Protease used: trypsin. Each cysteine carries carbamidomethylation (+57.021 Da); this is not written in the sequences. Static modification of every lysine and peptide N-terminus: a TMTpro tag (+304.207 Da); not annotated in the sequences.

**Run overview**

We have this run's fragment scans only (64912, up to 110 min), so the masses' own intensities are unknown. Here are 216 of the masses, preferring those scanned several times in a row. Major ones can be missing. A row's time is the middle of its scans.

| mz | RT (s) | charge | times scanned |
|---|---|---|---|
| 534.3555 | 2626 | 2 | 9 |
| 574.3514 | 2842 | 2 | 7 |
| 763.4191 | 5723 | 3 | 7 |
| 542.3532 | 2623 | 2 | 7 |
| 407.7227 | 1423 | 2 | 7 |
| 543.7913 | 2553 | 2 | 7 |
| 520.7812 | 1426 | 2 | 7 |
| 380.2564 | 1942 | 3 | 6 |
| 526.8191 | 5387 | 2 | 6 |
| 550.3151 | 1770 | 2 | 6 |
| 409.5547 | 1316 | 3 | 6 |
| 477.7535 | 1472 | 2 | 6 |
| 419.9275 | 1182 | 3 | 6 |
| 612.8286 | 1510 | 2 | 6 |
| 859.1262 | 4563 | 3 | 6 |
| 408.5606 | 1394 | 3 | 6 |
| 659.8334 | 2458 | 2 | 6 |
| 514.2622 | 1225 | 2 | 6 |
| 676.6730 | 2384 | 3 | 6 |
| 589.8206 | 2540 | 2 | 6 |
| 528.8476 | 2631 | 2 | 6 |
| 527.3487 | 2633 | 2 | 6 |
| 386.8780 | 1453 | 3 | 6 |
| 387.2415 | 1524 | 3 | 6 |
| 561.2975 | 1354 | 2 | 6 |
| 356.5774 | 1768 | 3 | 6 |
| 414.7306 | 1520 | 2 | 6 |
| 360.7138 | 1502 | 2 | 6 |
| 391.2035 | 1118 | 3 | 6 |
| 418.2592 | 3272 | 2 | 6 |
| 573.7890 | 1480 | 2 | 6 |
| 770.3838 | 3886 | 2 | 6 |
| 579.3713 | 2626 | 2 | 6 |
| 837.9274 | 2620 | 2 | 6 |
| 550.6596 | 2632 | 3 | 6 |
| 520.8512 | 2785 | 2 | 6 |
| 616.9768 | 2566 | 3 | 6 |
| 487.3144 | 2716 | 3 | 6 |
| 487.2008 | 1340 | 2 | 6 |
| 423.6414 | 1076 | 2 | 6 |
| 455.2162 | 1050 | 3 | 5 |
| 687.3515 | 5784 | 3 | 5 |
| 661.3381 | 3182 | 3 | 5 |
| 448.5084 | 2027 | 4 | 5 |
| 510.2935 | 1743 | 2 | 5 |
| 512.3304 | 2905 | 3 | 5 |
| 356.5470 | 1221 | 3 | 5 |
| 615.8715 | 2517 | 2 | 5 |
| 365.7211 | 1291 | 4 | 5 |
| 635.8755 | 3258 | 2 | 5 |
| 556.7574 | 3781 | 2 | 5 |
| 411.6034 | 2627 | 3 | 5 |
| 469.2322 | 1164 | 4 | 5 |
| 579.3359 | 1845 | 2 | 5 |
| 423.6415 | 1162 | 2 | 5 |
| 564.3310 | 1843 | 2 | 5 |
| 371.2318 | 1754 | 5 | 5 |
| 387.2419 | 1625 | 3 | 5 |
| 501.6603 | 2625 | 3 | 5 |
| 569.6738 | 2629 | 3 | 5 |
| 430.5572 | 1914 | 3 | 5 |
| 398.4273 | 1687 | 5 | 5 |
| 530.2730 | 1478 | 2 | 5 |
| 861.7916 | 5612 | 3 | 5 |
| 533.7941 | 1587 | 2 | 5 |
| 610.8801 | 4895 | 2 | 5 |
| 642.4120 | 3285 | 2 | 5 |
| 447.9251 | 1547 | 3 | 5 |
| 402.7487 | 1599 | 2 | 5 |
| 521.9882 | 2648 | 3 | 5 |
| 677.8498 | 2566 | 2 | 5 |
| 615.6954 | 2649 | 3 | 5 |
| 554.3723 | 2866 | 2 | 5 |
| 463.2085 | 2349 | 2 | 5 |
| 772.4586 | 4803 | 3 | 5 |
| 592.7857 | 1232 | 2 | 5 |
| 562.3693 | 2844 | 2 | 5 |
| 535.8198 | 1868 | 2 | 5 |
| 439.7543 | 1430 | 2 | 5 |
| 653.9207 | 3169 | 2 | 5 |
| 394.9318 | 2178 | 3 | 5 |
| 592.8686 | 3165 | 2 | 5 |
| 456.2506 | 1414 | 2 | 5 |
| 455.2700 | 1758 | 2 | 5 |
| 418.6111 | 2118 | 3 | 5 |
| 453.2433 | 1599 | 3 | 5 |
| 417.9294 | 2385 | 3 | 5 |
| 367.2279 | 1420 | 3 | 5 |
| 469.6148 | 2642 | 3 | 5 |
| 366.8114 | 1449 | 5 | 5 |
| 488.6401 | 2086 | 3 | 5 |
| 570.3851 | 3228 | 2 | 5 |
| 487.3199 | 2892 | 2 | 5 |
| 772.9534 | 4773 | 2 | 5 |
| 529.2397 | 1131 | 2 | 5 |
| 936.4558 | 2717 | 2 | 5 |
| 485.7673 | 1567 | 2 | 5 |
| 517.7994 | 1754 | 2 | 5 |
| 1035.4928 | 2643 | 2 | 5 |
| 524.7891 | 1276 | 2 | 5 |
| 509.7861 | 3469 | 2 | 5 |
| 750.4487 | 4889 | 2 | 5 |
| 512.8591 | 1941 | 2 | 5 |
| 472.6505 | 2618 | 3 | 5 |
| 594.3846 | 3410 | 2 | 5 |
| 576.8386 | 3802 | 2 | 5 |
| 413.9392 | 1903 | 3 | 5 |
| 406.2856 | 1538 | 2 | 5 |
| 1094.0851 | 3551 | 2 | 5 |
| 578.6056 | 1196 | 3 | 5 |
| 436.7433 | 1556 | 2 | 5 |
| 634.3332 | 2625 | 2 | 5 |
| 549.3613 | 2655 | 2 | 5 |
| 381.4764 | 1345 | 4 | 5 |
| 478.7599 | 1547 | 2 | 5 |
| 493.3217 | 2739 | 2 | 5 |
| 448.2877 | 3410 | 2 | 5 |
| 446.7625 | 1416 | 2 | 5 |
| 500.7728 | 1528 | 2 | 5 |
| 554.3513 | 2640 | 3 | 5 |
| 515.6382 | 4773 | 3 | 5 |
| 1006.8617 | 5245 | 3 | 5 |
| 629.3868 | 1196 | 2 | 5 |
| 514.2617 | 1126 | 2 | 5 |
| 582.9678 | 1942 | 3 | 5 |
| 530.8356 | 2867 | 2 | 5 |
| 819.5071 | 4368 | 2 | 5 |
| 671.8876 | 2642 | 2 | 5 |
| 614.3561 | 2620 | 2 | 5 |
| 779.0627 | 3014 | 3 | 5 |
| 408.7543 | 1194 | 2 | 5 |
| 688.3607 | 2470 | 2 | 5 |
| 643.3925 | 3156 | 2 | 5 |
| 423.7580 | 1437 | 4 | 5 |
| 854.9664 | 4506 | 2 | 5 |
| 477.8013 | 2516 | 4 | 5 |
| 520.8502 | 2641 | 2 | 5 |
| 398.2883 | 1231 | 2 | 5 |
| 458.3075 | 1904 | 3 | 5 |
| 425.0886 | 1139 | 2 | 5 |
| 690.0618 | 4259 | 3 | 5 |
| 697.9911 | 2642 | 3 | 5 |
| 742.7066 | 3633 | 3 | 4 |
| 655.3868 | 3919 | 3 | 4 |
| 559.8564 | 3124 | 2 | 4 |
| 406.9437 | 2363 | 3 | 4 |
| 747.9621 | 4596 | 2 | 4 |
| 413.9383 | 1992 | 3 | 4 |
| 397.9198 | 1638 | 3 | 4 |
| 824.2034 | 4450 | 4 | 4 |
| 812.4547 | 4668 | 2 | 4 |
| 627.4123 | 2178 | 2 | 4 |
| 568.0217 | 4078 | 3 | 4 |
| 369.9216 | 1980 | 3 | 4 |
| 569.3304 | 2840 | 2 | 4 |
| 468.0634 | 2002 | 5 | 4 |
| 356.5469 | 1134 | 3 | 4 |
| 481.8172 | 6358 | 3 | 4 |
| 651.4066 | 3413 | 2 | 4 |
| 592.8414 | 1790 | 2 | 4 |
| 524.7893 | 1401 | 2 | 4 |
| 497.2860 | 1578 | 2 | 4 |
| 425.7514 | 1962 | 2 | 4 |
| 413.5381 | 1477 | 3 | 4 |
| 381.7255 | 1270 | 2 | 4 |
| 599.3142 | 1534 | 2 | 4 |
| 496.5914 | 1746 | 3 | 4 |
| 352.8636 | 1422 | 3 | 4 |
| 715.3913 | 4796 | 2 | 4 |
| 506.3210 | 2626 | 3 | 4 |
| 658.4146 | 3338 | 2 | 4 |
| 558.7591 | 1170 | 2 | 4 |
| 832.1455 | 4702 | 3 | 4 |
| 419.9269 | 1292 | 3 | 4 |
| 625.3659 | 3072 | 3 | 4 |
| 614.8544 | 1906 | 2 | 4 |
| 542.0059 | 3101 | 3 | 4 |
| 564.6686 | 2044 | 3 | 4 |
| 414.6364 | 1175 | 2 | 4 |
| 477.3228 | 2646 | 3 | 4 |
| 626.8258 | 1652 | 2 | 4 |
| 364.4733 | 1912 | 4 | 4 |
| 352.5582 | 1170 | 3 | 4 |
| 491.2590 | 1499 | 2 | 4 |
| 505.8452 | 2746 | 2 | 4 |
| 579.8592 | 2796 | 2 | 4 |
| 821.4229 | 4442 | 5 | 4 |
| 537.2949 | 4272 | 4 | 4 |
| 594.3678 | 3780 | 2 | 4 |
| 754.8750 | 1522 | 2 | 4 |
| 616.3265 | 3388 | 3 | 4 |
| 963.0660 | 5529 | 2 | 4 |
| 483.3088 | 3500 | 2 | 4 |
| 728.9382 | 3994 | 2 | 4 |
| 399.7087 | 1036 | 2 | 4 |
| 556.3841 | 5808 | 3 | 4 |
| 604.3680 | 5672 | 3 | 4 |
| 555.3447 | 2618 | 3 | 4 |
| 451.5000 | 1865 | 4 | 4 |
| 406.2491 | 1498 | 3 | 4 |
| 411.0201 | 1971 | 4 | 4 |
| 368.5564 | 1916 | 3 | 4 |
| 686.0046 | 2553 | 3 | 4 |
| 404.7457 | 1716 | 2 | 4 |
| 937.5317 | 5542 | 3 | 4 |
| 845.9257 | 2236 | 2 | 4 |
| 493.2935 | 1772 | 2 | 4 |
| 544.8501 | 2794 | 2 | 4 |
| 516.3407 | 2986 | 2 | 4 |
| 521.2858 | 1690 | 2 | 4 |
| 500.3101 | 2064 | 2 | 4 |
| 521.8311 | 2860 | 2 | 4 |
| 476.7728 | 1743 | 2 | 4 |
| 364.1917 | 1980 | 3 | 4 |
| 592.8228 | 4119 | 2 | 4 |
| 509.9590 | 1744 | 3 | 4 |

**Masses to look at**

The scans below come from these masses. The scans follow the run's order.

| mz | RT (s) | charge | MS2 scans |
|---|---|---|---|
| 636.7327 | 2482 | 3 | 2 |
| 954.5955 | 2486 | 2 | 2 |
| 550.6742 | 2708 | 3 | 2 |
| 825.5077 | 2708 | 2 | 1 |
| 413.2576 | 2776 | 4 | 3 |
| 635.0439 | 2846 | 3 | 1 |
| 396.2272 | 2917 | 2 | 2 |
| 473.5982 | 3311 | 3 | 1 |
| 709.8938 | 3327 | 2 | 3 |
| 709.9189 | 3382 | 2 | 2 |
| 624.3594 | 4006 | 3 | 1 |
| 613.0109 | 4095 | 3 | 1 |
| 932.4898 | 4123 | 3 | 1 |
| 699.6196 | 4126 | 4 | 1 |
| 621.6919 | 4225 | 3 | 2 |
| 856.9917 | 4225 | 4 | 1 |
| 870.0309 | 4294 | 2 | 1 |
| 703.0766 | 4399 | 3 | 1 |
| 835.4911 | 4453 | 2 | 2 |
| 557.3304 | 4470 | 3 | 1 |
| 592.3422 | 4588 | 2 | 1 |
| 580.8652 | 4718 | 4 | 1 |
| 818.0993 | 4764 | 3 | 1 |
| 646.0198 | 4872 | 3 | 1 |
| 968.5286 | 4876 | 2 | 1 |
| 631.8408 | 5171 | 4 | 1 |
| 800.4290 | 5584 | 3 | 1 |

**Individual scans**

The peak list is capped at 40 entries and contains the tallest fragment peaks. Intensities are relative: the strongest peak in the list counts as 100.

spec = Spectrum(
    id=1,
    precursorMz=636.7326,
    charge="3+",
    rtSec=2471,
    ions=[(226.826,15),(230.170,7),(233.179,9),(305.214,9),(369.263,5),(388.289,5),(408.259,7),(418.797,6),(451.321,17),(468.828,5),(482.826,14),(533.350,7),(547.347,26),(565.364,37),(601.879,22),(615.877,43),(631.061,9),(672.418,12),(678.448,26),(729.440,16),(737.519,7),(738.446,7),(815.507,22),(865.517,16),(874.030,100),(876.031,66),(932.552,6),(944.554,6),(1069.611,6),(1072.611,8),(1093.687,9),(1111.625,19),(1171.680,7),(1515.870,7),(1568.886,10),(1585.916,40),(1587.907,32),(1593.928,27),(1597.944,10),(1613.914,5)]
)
Peptide candidates:
- KVQEHLNK (secure)
Fragment ions:
305.214,tag ion
369.263,b1^2
408.259,y4^2
418.797,b2^2
451.321,y1
482.826,b3^2
547.347,b4^2
565.364,y2
615.877,b5^2
631.061,precursor-NH3^3
672.418,b6^2
678.448,y3
729.440,b7^2
737.519,b1
815.507,y4
944.554,y5
1072.611,y6
1093.687,b4
1171.680,y7

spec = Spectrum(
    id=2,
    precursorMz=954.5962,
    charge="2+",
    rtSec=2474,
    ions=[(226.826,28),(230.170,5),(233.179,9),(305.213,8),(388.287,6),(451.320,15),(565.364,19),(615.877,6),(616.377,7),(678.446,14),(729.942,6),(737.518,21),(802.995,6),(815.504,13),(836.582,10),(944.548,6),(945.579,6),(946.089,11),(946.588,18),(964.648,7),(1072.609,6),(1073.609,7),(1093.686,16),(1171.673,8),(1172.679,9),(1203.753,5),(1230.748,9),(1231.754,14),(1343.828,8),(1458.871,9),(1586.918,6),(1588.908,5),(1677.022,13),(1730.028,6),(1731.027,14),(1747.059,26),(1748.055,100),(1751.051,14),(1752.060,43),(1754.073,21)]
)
The same neutral mass as scan 1, in a different charge state and at about the same time. Recurring here: that scan's b5^2, y1, y2, y3, y4, y5, y6 and y7.
Peptide candidates:
- KVQEHLNK (secure)
Fragment ions:
305.213,tag ion
451.320,y1
565.364,y2
615.877,b5^2
616.377,b5^2 isotope
678.446,y3
737.518,b1
815.504,y4
836.582,b2
944.548,y5
946.089,precursor-NH3^2
946.588,precursor-NH3^2 isotope
964.648,b3
1072.609,y6
1093.686,b4
1171.673,y7
1172.679,y7 isotope
1230.748,b5
1343.828,b6

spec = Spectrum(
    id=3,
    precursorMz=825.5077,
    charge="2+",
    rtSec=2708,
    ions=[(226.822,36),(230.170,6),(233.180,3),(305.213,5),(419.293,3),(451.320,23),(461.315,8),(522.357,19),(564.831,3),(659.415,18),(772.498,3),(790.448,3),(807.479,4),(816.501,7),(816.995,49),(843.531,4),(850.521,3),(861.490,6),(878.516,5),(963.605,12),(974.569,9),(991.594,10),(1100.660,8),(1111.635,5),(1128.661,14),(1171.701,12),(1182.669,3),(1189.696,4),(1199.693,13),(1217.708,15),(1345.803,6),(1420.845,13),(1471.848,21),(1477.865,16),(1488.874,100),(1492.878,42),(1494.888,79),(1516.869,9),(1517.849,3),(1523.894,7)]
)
Peptide candidates:
- RFAQAIHAK (secure)
Fragment ions:
305.213,tag ion
451.320,y1
461.315,b1
522.357,y2
564.831,b7^2
659.415,y3
772.498,y4
790.448,b4-NH3
807.479,b4
816.501,precursor-H2O^2
816.995,precursor-NH3^2
843.531,y5
850.521,a5
861.490,b5-NH3
878.516,b5
963.605,a6
974.569,b6-NH3
991.594,b6
1100.660,a7
1111.635,b7-NH3
1128.661,b7
1171.701,a8
1182.669,b8-NH3
1189.696,y8
1199.693,b8

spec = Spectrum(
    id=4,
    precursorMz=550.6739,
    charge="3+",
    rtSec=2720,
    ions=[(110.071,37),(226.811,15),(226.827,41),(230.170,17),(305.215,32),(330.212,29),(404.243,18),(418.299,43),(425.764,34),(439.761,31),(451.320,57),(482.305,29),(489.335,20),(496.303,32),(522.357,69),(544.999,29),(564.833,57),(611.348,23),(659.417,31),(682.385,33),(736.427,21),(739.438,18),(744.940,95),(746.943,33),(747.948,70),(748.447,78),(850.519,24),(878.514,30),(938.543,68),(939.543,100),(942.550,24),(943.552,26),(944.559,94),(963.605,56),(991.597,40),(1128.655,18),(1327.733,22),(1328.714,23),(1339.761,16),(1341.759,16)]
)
The same neutral mass as scan 3, in a different charge state and at about the same time. The peaks in common include scan 3's b5, b6, b7, b7^2, y1, y2 and y3.
Peptide candidates:
- RFAQAIHAK (secure)
Fragment ions:
110.071,imm(H)
305.215,tag ion
330.212,y3^2
404.243,b4^2
439.761,b5^2
451.320,y1
496.303,b6^2
522.357,y2
544.999,precursor-NH3^3
564.833,b7^2
659.417,y3
850.519,a5
878.514,b5
963.605,a6
991.597,b6
1128.655,b7

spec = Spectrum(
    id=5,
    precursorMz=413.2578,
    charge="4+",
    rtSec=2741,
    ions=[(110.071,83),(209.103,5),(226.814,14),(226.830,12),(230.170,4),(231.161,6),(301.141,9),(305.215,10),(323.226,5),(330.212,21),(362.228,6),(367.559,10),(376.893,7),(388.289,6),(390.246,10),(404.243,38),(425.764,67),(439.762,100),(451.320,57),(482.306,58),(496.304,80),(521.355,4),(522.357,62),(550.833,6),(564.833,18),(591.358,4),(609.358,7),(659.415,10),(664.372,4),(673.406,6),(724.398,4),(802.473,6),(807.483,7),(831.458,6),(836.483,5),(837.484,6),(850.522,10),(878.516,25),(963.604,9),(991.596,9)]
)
Same neutral mass as scan 3, at another charge. Recurring here: scan 3's b4, b5, b6, b7^2, y1, y2 and y3.
Peptide candidates:
- RFAQAIHAK (secure)
Fragment ions:
110.071,imm(H)
209.103,int. HA
231.161,b1^2
305.215,tag ion
330.212,y3^2
376.893,b7^3
404.243,b4^2
439.762,b5^2
451.320,y1
496.304,b6^2
522.357,y2
564.833,b7^2
591.358,b2-NH3
659.415,y3
807.483,b4
850.522,a5
878.516,b5
963.604,a6
991.596,b6

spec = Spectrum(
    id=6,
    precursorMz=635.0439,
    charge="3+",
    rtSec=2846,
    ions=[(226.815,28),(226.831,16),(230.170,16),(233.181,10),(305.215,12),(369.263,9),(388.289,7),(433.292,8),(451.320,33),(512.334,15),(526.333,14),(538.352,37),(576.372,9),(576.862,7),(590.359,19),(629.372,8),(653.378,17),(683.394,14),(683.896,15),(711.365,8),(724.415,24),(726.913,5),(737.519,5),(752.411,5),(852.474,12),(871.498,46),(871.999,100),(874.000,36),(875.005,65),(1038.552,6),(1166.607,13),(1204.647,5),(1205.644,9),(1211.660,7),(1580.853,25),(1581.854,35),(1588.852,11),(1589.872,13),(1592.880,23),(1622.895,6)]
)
Peptide candidates:
- KAGWQADSK (secure)
Fragment ions:
305.215,tag ion
369.263,b1^2
433.292,b3^2
451.320,y1
526.333,b4^2
538.352,y2
590.359,b5^2
629.372,precursor-NH3^3
653.378,y3
683.394,b7^2
683.896,b7^2 isotope
724.415,y4
726.913,b8^2
737.519,b1
852.474,y5
1038.552,y6
1166.607,y8

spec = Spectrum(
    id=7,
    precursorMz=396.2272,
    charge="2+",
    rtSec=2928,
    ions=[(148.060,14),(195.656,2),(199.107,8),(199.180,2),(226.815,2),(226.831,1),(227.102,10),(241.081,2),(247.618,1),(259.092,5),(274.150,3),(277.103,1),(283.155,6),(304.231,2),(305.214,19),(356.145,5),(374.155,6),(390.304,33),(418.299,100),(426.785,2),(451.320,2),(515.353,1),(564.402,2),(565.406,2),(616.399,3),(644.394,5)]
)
Peptide candidates: not identified

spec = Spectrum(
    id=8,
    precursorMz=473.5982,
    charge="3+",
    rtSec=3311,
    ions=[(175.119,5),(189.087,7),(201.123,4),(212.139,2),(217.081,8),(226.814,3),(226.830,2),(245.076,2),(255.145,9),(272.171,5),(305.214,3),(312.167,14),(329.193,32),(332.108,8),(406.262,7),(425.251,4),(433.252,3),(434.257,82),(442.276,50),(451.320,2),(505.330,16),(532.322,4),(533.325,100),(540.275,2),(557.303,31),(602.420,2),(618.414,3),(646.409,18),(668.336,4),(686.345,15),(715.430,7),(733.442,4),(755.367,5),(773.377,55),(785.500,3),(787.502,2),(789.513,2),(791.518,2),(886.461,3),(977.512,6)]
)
Peptide candidates:
- EVISEDIGPR (secure)
Fragment ions:
175.119,y1
189.087,int. SE-CO
201.123,int. IS
217.081,int. SE
245.076,int. ED
255.145,y2-NH3
272.171,y2
305.214,tag ion
312.167,y3-NH3
329.193,y3
332.108,int. SED
406.262,a1
425.251,y4-NH3
434.257,b1
442.276,y4
505.330,a2
533.325,b2
540.275,y5-NH3
557.303,y5
618.414,a3
646.409,b3
668.336,y6-H2O
686.345,y6
715.430,b4-H2O
733.442,b4
755.367,y7-H2O
773.377,y7
886.461,y8
977.512,b6

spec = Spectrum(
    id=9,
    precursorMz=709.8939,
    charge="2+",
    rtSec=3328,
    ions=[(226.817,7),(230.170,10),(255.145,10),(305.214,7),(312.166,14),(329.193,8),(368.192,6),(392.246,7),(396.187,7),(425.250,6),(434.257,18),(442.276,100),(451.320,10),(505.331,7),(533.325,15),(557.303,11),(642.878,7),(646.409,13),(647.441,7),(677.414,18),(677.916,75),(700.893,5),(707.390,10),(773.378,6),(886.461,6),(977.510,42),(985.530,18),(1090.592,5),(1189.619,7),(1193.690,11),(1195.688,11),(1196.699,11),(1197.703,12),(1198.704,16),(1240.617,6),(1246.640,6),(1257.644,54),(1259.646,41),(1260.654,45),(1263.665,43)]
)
The same neutral mass as scan 8, in a different charge state and at about the same time. The peaks in common include that scan's b2, b3, b6, y3, y4, y5, y7 and y8.
Peptide candidates:
- EVISEDIGPR (secure)
Fragment ions:
255.145,y2-NH3
305.214,tag ion
312.166,y3-NH3
329.193,y3
425.250,y4-NH3
434.257,b1
442.276,y4
505.331,a2
533.325,b2
557.303,y5
646.409,b3
700.893,precursor-H2O^2
773.378,y7
886.461,y8
977.510,b6
985.530,y9
1090.592,b7

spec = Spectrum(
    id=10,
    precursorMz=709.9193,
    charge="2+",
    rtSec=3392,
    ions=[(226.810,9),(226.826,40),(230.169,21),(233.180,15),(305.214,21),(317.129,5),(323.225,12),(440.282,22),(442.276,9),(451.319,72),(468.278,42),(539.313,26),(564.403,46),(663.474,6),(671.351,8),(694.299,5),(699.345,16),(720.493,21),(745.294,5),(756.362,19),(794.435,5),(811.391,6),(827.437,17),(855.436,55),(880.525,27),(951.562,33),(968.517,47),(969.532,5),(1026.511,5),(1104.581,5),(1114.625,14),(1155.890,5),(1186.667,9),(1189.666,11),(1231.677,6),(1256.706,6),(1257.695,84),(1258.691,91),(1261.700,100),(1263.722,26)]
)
Peptide candidates:
- YACGVIK (secure)
Fragment ions:
305.214,tag ion
317.129,int. CGV
440.282,a1
451.319,y1
468.278,b1
539.313,b2
564.403,y2
663.474,y3
671.351,a3
699.345,b3
720.493,y4
756.362,b4
827.437,a5
855.436,b5
880.525,y5
951.562,y6
968.517,b6

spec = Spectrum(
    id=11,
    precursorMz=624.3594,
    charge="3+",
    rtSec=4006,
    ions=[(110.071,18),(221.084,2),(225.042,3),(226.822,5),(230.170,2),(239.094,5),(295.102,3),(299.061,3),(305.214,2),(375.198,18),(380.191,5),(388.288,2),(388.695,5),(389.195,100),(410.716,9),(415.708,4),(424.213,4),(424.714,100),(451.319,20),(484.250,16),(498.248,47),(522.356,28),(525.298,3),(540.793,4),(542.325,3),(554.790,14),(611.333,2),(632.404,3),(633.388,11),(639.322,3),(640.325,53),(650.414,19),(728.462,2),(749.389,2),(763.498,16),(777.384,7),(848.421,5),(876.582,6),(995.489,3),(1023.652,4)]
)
Peptide candidates:
- GYDHAFLLQAK (secure)
Fragment ions:
110.071,imm(H)
305.214,tag ion
380.191,b4-H2O^2
389.195,b4^2
415.708,b5-H2O^2
424.714,b5^2
451.319,y1
498.248,b6^2
522.356,y2
525.298,b2
554.790,b7^2
611.333,b8^2
632.404,y3-H2O
633.388,y3-NH3
640.325,b3
650.414,y3
749.389,a4
763.498,y4
777.384,b4
848.421,b5
876.582,y5
995.489,b6
1023.652,y6

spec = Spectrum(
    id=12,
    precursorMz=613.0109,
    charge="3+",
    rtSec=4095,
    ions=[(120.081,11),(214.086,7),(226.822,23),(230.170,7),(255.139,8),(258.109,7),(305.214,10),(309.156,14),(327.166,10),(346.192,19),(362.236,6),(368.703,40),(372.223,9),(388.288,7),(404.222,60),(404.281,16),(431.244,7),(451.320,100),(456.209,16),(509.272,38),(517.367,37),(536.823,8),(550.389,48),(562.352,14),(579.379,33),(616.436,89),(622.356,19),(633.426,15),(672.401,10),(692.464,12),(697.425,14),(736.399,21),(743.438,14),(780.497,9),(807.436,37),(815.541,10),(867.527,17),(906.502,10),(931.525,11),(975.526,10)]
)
Peptide candidates:
- GM[Oxidation]INAVSFM[Oxidation]VK (secure)
Fragment ions:
120.081,imm(F)
305.214,tag ion
362.236,b1
451.320,y1
509.272,b2
550.389,y2
622.356,b3
633.426,y3-CH4SO
672.401,b4-CH4SO
697.425,y3
736.399,b4
743.438,b5-CH4SO
780.497,y4-CH4SO
807.436,b5
867.527,y5-CH4SO
906.502,b6
931.525,y5
975.526,b7-H2O

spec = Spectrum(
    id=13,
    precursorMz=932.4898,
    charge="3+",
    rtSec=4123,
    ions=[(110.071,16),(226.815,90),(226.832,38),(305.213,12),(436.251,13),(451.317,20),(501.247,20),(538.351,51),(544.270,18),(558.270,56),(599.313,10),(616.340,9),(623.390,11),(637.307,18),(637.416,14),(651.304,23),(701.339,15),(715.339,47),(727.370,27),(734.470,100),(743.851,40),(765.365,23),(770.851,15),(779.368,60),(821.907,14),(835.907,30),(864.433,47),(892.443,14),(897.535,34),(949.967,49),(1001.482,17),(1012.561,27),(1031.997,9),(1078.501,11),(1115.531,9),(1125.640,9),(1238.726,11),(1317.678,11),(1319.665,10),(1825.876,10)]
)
Peptide candidates:
- MYQHHNWQGALLDYPVSK (secure)
Fragment ions:
110.071,imm(H)
305.213,tag ion
436.251,b1
451.317,y1
501.247,b5^2
538.351,y2
558.270,b6^2
599.313,b2
637.416,y3
651.304,b7^2
715.339,b8^2
727.370,b3
734.470,y4
743.851,b9^2
770.851,b10-NH3^2
779.368,b10^2
835.907,b11^2
864.433,b4
892.443,b12^2
897.535,y5
949.967,b13^2
1001.482,b5
1012.561,y6
1115.531,b6
1125.640,y7
1238.726,y8

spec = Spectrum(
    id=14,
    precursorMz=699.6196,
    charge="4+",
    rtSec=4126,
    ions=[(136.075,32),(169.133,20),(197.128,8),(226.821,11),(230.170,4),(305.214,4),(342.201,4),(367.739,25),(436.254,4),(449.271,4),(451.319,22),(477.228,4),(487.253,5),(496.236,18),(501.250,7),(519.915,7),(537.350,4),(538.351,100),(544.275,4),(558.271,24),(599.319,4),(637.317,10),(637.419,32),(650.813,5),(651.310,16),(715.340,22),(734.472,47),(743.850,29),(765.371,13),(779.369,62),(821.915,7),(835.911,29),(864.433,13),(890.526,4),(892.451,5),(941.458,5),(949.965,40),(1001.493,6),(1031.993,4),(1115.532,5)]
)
Same neutral mass as scan 13, in a different charge state and at about the same time. Shared peaks include scan 13's b10^2, b11^2, b12^2, b13^2, y1, y2, y3 and y4.
Peptide candidates:
- MYQHHNWQGALLDYPVSK (secure)
Fragment ions:
136.075,imm(Y)
169.133,int. PV-CO
197.128,int. PV
305.214,tag ion
342.201,int. LLD
367.739,y4^2
436.254,b1
449.271,y5^2
451.319,y1
477.228,b8^3
496.236,b9^3
501.250,b5^2
519.915,b10^3
538.351,y2
558.271,b6^2
599.319,b2
637.419,y3
651.310,b7^2
715.340,b8^2
734.472,y4
743.850,b9^2
779.369,b10^2
835.911,b11^2
864.433,b4
892.451,b12^2
941.458,b13-NH3^2
949.965,b13^2
1001.493,b5
1115.532,b6

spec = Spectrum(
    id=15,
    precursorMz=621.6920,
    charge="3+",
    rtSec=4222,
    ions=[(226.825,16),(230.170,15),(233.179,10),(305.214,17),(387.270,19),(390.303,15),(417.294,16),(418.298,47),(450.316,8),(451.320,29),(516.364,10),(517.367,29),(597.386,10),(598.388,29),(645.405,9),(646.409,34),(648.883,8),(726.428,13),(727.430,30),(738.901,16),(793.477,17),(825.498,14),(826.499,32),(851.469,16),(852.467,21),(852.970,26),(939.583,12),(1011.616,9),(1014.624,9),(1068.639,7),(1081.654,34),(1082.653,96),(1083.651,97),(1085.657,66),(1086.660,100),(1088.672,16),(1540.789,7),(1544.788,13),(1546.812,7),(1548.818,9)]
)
Peptide candidates:
- FDNTKFDLVR (probable)
Fragment ions:
305.214,tag ion
387.270,y3
648.883,y8^2
738.901,b7^2
1081.654,y6

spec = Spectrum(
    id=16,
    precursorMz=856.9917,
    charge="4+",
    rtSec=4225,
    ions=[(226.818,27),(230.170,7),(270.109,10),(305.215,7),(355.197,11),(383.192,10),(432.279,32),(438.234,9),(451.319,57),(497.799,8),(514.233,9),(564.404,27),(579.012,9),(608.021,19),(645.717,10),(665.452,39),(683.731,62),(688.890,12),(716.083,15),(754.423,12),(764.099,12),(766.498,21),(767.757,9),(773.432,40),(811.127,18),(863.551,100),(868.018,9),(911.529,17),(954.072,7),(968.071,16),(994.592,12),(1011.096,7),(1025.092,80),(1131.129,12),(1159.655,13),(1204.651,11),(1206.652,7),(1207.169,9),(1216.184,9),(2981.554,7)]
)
Peptide candidates:
- KDKYGTESLNPN[Deamidated]GLMPTTLK (probable)
Fragment ions:
270.109,int. PN[Deamidated]G
305.215,tag ion
383.192,int. PN[Deamidated]GL
432.279,y5^2
451.319,y1
497.799,y6^2
514.233,int. PN[Deamidated]GLM
564.404,y2
579.012,b7^3
608.021,b8^3
645.717,b9^3
665.452,y3
683.731,b10^3
688.890,y10^2
716.083,b11^3
754.423,b12^3
766.498,y4
773.432,b13^3
811.127,b14^3
863.551,y5
868.018,b7^2
911.529,b8^2
968.071,b9^2
994.592,y6
1025.092,b10^2
1131.129,b12^2
1207.169,b14-H2O^2
1216.184,b14^2

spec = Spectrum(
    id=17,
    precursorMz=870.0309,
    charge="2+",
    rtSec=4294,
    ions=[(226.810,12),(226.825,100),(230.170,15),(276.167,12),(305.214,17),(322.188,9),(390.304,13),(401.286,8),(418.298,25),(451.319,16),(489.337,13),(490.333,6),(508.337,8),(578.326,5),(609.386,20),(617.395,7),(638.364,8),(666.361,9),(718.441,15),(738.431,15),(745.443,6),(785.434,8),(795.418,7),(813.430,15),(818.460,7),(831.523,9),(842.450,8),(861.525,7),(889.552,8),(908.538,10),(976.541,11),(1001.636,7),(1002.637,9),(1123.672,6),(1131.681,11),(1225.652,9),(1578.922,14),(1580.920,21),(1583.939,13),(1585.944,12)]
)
Peptide candidates:
- LAQTLGIEGTK (secure)
Fragment ions:
305.214,tag ion
390.304,a1
418.298,b1
451.319,y1
489.337,b2
609.386,y3
617.395,b3
718.441,b4
738.431,y4
831.523,b5
861.525,precursor-NH3^2
908.538,y6
1001.636,b7

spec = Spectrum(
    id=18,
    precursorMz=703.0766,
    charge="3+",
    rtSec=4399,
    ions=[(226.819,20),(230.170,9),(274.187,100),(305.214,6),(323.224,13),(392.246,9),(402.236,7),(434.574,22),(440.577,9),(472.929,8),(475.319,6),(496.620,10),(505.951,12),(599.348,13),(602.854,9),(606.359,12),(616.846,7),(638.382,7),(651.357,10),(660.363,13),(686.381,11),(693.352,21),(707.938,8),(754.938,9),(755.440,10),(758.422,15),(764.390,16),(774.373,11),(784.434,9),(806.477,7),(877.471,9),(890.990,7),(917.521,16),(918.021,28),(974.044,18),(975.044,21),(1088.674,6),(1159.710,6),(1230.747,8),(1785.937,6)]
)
Peptide candidates:
- SWDALAAGKPLDVR (secure)
Fragment ions:
274.187,y2
305.214,tag ion
392.246,b1
599.348,y5
693.352,b3
707.938,y11^2
754.938,b9^2
755.440,b9^2 isotope
764.390,b4
877.471,b5
917.521,b12^2
918.021,b12^2 isotope
1088.674,y7
1159.710,y8
1230.747,y9

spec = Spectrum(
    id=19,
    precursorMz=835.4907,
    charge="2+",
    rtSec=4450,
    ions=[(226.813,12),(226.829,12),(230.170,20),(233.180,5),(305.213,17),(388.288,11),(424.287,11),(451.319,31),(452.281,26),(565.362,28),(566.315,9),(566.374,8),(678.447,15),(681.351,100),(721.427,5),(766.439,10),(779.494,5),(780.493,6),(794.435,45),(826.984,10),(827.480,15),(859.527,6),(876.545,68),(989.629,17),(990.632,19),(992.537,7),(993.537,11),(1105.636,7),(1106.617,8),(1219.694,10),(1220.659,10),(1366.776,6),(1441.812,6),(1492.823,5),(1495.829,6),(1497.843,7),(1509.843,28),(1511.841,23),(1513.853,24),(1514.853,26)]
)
Peptide candidates:
- FNDLPTLNK (secure)
Fragment ions:
305.213,tag ion
424.287,a1
451.319,y1
452.281,b1
565.362,y2
678.447,y3
681.351,b3
766.439,a4
779.494,y4
794.435,b4
826.984,precursor-NH3^2
827.480,precursor-NH3^2 isotope
859.527,y5-NH3
876.545,y5
989.629,y6
990.632,y6 isotope
992.537,b6

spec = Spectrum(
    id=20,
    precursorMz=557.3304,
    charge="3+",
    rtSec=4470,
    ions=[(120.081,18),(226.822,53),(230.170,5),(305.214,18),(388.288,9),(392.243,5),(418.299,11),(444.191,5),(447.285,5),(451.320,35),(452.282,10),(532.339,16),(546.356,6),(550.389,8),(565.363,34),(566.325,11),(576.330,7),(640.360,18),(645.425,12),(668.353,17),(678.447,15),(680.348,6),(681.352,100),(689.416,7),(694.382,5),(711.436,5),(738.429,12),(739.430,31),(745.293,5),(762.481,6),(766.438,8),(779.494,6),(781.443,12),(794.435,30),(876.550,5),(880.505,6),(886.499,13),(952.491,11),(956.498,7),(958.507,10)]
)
The same neutral mass as scan 19, at another charge and at about the same time. Recurring here: that scan's b1, b3, b4, y1, y2, y3, y4 and y5.
Peptide candidates:
- FNDLPTLNK (secure)
Fragment ions:
120.081,imm(F)
305.214,tag ion
451.320,y1
452.282,b1
565.363,y2
566.325,b2
678.447,y3
681.352,b3
766.438,a4
779.494,y4
794.435,b4
876.550,y5

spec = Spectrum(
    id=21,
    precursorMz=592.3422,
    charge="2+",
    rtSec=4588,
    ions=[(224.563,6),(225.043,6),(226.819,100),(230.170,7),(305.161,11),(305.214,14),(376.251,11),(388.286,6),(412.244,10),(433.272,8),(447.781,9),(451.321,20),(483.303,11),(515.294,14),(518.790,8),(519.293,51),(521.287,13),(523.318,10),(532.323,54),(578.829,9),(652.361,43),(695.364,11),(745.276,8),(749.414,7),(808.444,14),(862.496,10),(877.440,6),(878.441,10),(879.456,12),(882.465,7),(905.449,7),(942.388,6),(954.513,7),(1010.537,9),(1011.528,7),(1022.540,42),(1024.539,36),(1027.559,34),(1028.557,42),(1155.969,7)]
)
Peptide candidates:
- AFEPLFR (secure)
Fragment ions:
305.161,y2-NH3
305.214,tag ion
376.251,b1
515.294,y4-NH3
523.318,b2
532.323,y4
652.361,b3
749.414,b4
862.496,b5

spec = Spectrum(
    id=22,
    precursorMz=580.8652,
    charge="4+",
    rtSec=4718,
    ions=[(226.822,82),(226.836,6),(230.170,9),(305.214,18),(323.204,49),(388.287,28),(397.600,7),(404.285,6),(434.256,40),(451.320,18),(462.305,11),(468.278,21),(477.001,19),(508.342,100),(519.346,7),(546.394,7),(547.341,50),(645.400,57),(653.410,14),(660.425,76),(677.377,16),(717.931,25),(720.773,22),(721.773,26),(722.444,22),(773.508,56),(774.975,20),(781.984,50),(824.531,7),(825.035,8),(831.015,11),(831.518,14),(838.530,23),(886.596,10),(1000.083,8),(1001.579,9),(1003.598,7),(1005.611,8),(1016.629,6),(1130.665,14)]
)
Peptide candidates:
- EILLLEDKIHGK (secure)
Fragment ions:
305.214,tag ion
323.204,y3^2
397.600,y5^3
434.256,b1
451.320,y1
508.342,y2
519.346,a2
546.394,int. KI
547.341,b2
645.400,y3
653.410,y6^2
660.425,b3
677.377,int. EDK
717.931,y7^2
773.508,b4
781.984,b8^2
831.015,y9^2
831.518,y9^2 isotope
838.530,b9^2
886.596,b5
1130.665,b7

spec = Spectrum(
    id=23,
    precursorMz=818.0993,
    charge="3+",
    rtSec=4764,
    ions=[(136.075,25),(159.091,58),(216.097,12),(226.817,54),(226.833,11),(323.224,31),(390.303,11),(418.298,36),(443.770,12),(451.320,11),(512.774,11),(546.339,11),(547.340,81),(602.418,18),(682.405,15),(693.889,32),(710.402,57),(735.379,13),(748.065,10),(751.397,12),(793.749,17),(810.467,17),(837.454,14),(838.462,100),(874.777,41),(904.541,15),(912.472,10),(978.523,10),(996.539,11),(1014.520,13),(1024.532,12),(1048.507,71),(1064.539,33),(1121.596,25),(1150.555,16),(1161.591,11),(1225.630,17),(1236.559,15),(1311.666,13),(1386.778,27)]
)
Peptide candidates:
- ILASQSMQQLPTDMQSTLR (probable)
Fragment ions:
390.303,a1
418.298,b1
602.418,b3
735.379,y6
904.541,b6
1048.507,y9
1161.591,y10
1386.778,b10-H2O

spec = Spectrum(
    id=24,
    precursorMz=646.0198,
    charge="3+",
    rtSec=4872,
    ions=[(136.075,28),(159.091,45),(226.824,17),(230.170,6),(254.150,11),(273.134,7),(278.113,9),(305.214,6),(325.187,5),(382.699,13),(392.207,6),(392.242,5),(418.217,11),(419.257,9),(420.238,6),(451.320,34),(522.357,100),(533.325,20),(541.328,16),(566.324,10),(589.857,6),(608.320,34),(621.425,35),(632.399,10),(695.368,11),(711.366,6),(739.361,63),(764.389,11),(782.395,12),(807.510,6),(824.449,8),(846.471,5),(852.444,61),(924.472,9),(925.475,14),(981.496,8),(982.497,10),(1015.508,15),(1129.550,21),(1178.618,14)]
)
Peptide candidates:
- SSEMLYNWVAK (secure)
Fragment ions:
136.075,imm(Y)
159.091,imm(W)
278.113,int. YN
305.214,tag ion
392.242,b1
451.320,y1
522.357,y2
608.320,b3
621.425,y3
711.366,a4
739.361,b4
764.389,y10-NH3^2
807.510,y4
824.449,a5
852.444,b5
1015.508,b6
1129.550,b7

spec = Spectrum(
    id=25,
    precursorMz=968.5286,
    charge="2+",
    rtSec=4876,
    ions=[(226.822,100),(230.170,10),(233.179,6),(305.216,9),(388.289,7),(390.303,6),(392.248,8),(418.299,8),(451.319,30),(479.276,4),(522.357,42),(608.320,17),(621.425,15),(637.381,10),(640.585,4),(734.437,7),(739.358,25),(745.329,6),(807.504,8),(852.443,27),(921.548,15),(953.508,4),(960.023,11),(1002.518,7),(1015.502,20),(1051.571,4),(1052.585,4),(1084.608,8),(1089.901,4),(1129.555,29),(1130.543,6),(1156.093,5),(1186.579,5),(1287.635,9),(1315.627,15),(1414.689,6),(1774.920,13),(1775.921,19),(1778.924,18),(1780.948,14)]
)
The same neutral mass as scan 24, at another charge and at about the same time. Recurring here: that scan's b4, b5, b6, b7, y1, y2, y3 and y4.
Peptide candidates:
- SSEMLYNWVAK (secure)
Fragment ions:
305.216,tag ion
392.248,b1
451.319,y1
479.276,b2
522.357,y2
608.320,b3
621.425,y3
739.358,b4
807.504,y4
852.443,b5
921.548,y5
1015.502,b6
1084.608,y6
1129.555,b7
1287.635,a8
1315.627,b8
1414.689,b9

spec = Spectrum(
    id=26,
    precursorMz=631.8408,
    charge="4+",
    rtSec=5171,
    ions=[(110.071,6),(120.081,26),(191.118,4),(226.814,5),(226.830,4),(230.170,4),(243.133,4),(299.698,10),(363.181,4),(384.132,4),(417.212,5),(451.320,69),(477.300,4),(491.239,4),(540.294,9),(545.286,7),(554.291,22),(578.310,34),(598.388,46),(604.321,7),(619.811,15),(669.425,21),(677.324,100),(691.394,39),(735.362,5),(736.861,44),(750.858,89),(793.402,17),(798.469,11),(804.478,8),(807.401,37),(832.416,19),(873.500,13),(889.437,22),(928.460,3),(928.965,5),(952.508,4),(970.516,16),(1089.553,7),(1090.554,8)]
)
Peptide candidates:
- ATYTQTHMDFIIEAFK (secure)
Fragment ions:
110.071,imm(H)
120.081,imm(F)
243.133,int. IE
299.698,y2^2
384.132,int. HMD
451.320,y1
477.300,b2
545.286,b7-H2O^2
554.291,b7^2
598.388,y2
619.811,b8^2
669.425,y3
677.324,b9^2
750.858,b10^2
798.469,y4
807.401,b11^2
928.460,b13^2
928.965,b13^2 isotope
952.508,b6-H2O
970.516,b6
1090.554,b7-NH3

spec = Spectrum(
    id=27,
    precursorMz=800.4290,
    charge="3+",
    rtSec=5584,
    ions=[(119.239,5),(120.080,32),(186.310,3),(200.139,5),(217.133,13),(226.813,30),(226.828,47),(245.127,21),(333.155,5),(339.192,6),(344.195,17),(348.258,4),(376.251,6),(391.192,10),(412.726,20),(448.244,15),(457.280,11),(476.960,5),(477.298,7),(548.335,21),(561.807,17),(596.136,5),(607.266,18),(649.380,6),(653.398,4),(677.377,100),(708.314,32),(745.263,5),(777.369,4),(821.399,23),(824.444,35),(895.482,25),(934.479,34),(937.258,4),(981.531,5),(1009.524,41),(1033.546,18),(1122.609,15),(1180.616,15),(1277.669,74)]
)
Peptide candidates:
- ATAEFANLPFVLLTSESER (secure)
Fragment ions:
120.080,imm(F)
217.133,int. PF-CO
245.127,int. PF
333.155,int. FAN
344.195,int. PFV
348.258,a1
376.251,b1
391.192,y3
457.280,int. LPFV
477.298,b2
548.335,b3
607.266,y5
649.380,a4
677.377,b4
708.314,y6
821.399,y7
824.444,b5
895.482,b6
934.479,y8
981.531,a7
1009.524,b7
1033.546,y9
1122.609,b8
1180.616,y10
1277.669,y11

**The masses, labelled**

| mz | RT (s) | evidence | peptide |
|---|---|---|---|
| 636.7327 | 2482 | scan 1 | KVQEHLNK |
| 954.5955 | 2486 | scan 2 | KVQEHLNK |
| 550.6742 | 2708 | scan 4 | RFAQAIHAK |
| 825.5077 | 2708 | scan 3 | RFAQAIHAK |
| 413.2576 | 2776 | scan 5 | RFAQAIHAK |
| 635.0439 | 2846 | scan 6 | KAGWQADSK |
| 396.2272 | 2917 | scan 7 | no label |
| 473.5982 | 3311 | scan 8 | EVISEDIGPR |
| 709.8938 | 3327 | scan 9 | EVISEDIGPR |
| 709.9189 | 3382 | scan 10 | YACGVIK |
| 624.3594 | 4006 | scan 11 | GYDHAFLLQAK |
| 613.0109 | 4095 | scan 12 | GM[Oxidation]INAVSFM[Oxidation]VK |
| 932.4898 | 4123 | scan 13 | MYQHHNWQGALLDYPVSK |
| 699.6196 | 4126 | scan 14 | MYQHHNWQGALLDYPVSK |
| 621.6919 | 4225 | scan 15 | FDNTKFDLVR |
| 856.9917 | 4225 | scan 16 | KDKYGTESLNPN[Deamidated]GLMPTTLK |
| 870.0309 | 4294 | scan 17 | LAQTLGIEGTK |
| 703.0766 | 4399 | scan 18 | SWDALAAGKPLDVR |
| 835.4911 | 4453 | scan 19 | FNDLPTLNK |
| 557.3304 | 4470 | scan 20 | FNDLPTLNK |
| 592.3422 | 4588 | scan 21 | AFEPLFR |
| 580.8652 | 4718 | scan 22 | EILLLEDKIHGK |
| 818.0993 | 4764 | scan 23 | ILASQSMQQLPTDMQSTLR |
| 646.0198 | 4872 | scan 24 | SSEMLYNWVAK |
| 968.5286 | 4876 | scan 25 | SSEMLYNWVAK |
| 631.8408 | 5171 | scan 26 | ATYTQTHMDFIIEAFK |
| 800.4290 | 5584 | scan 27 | ATAEFANLPFVLLTSESER |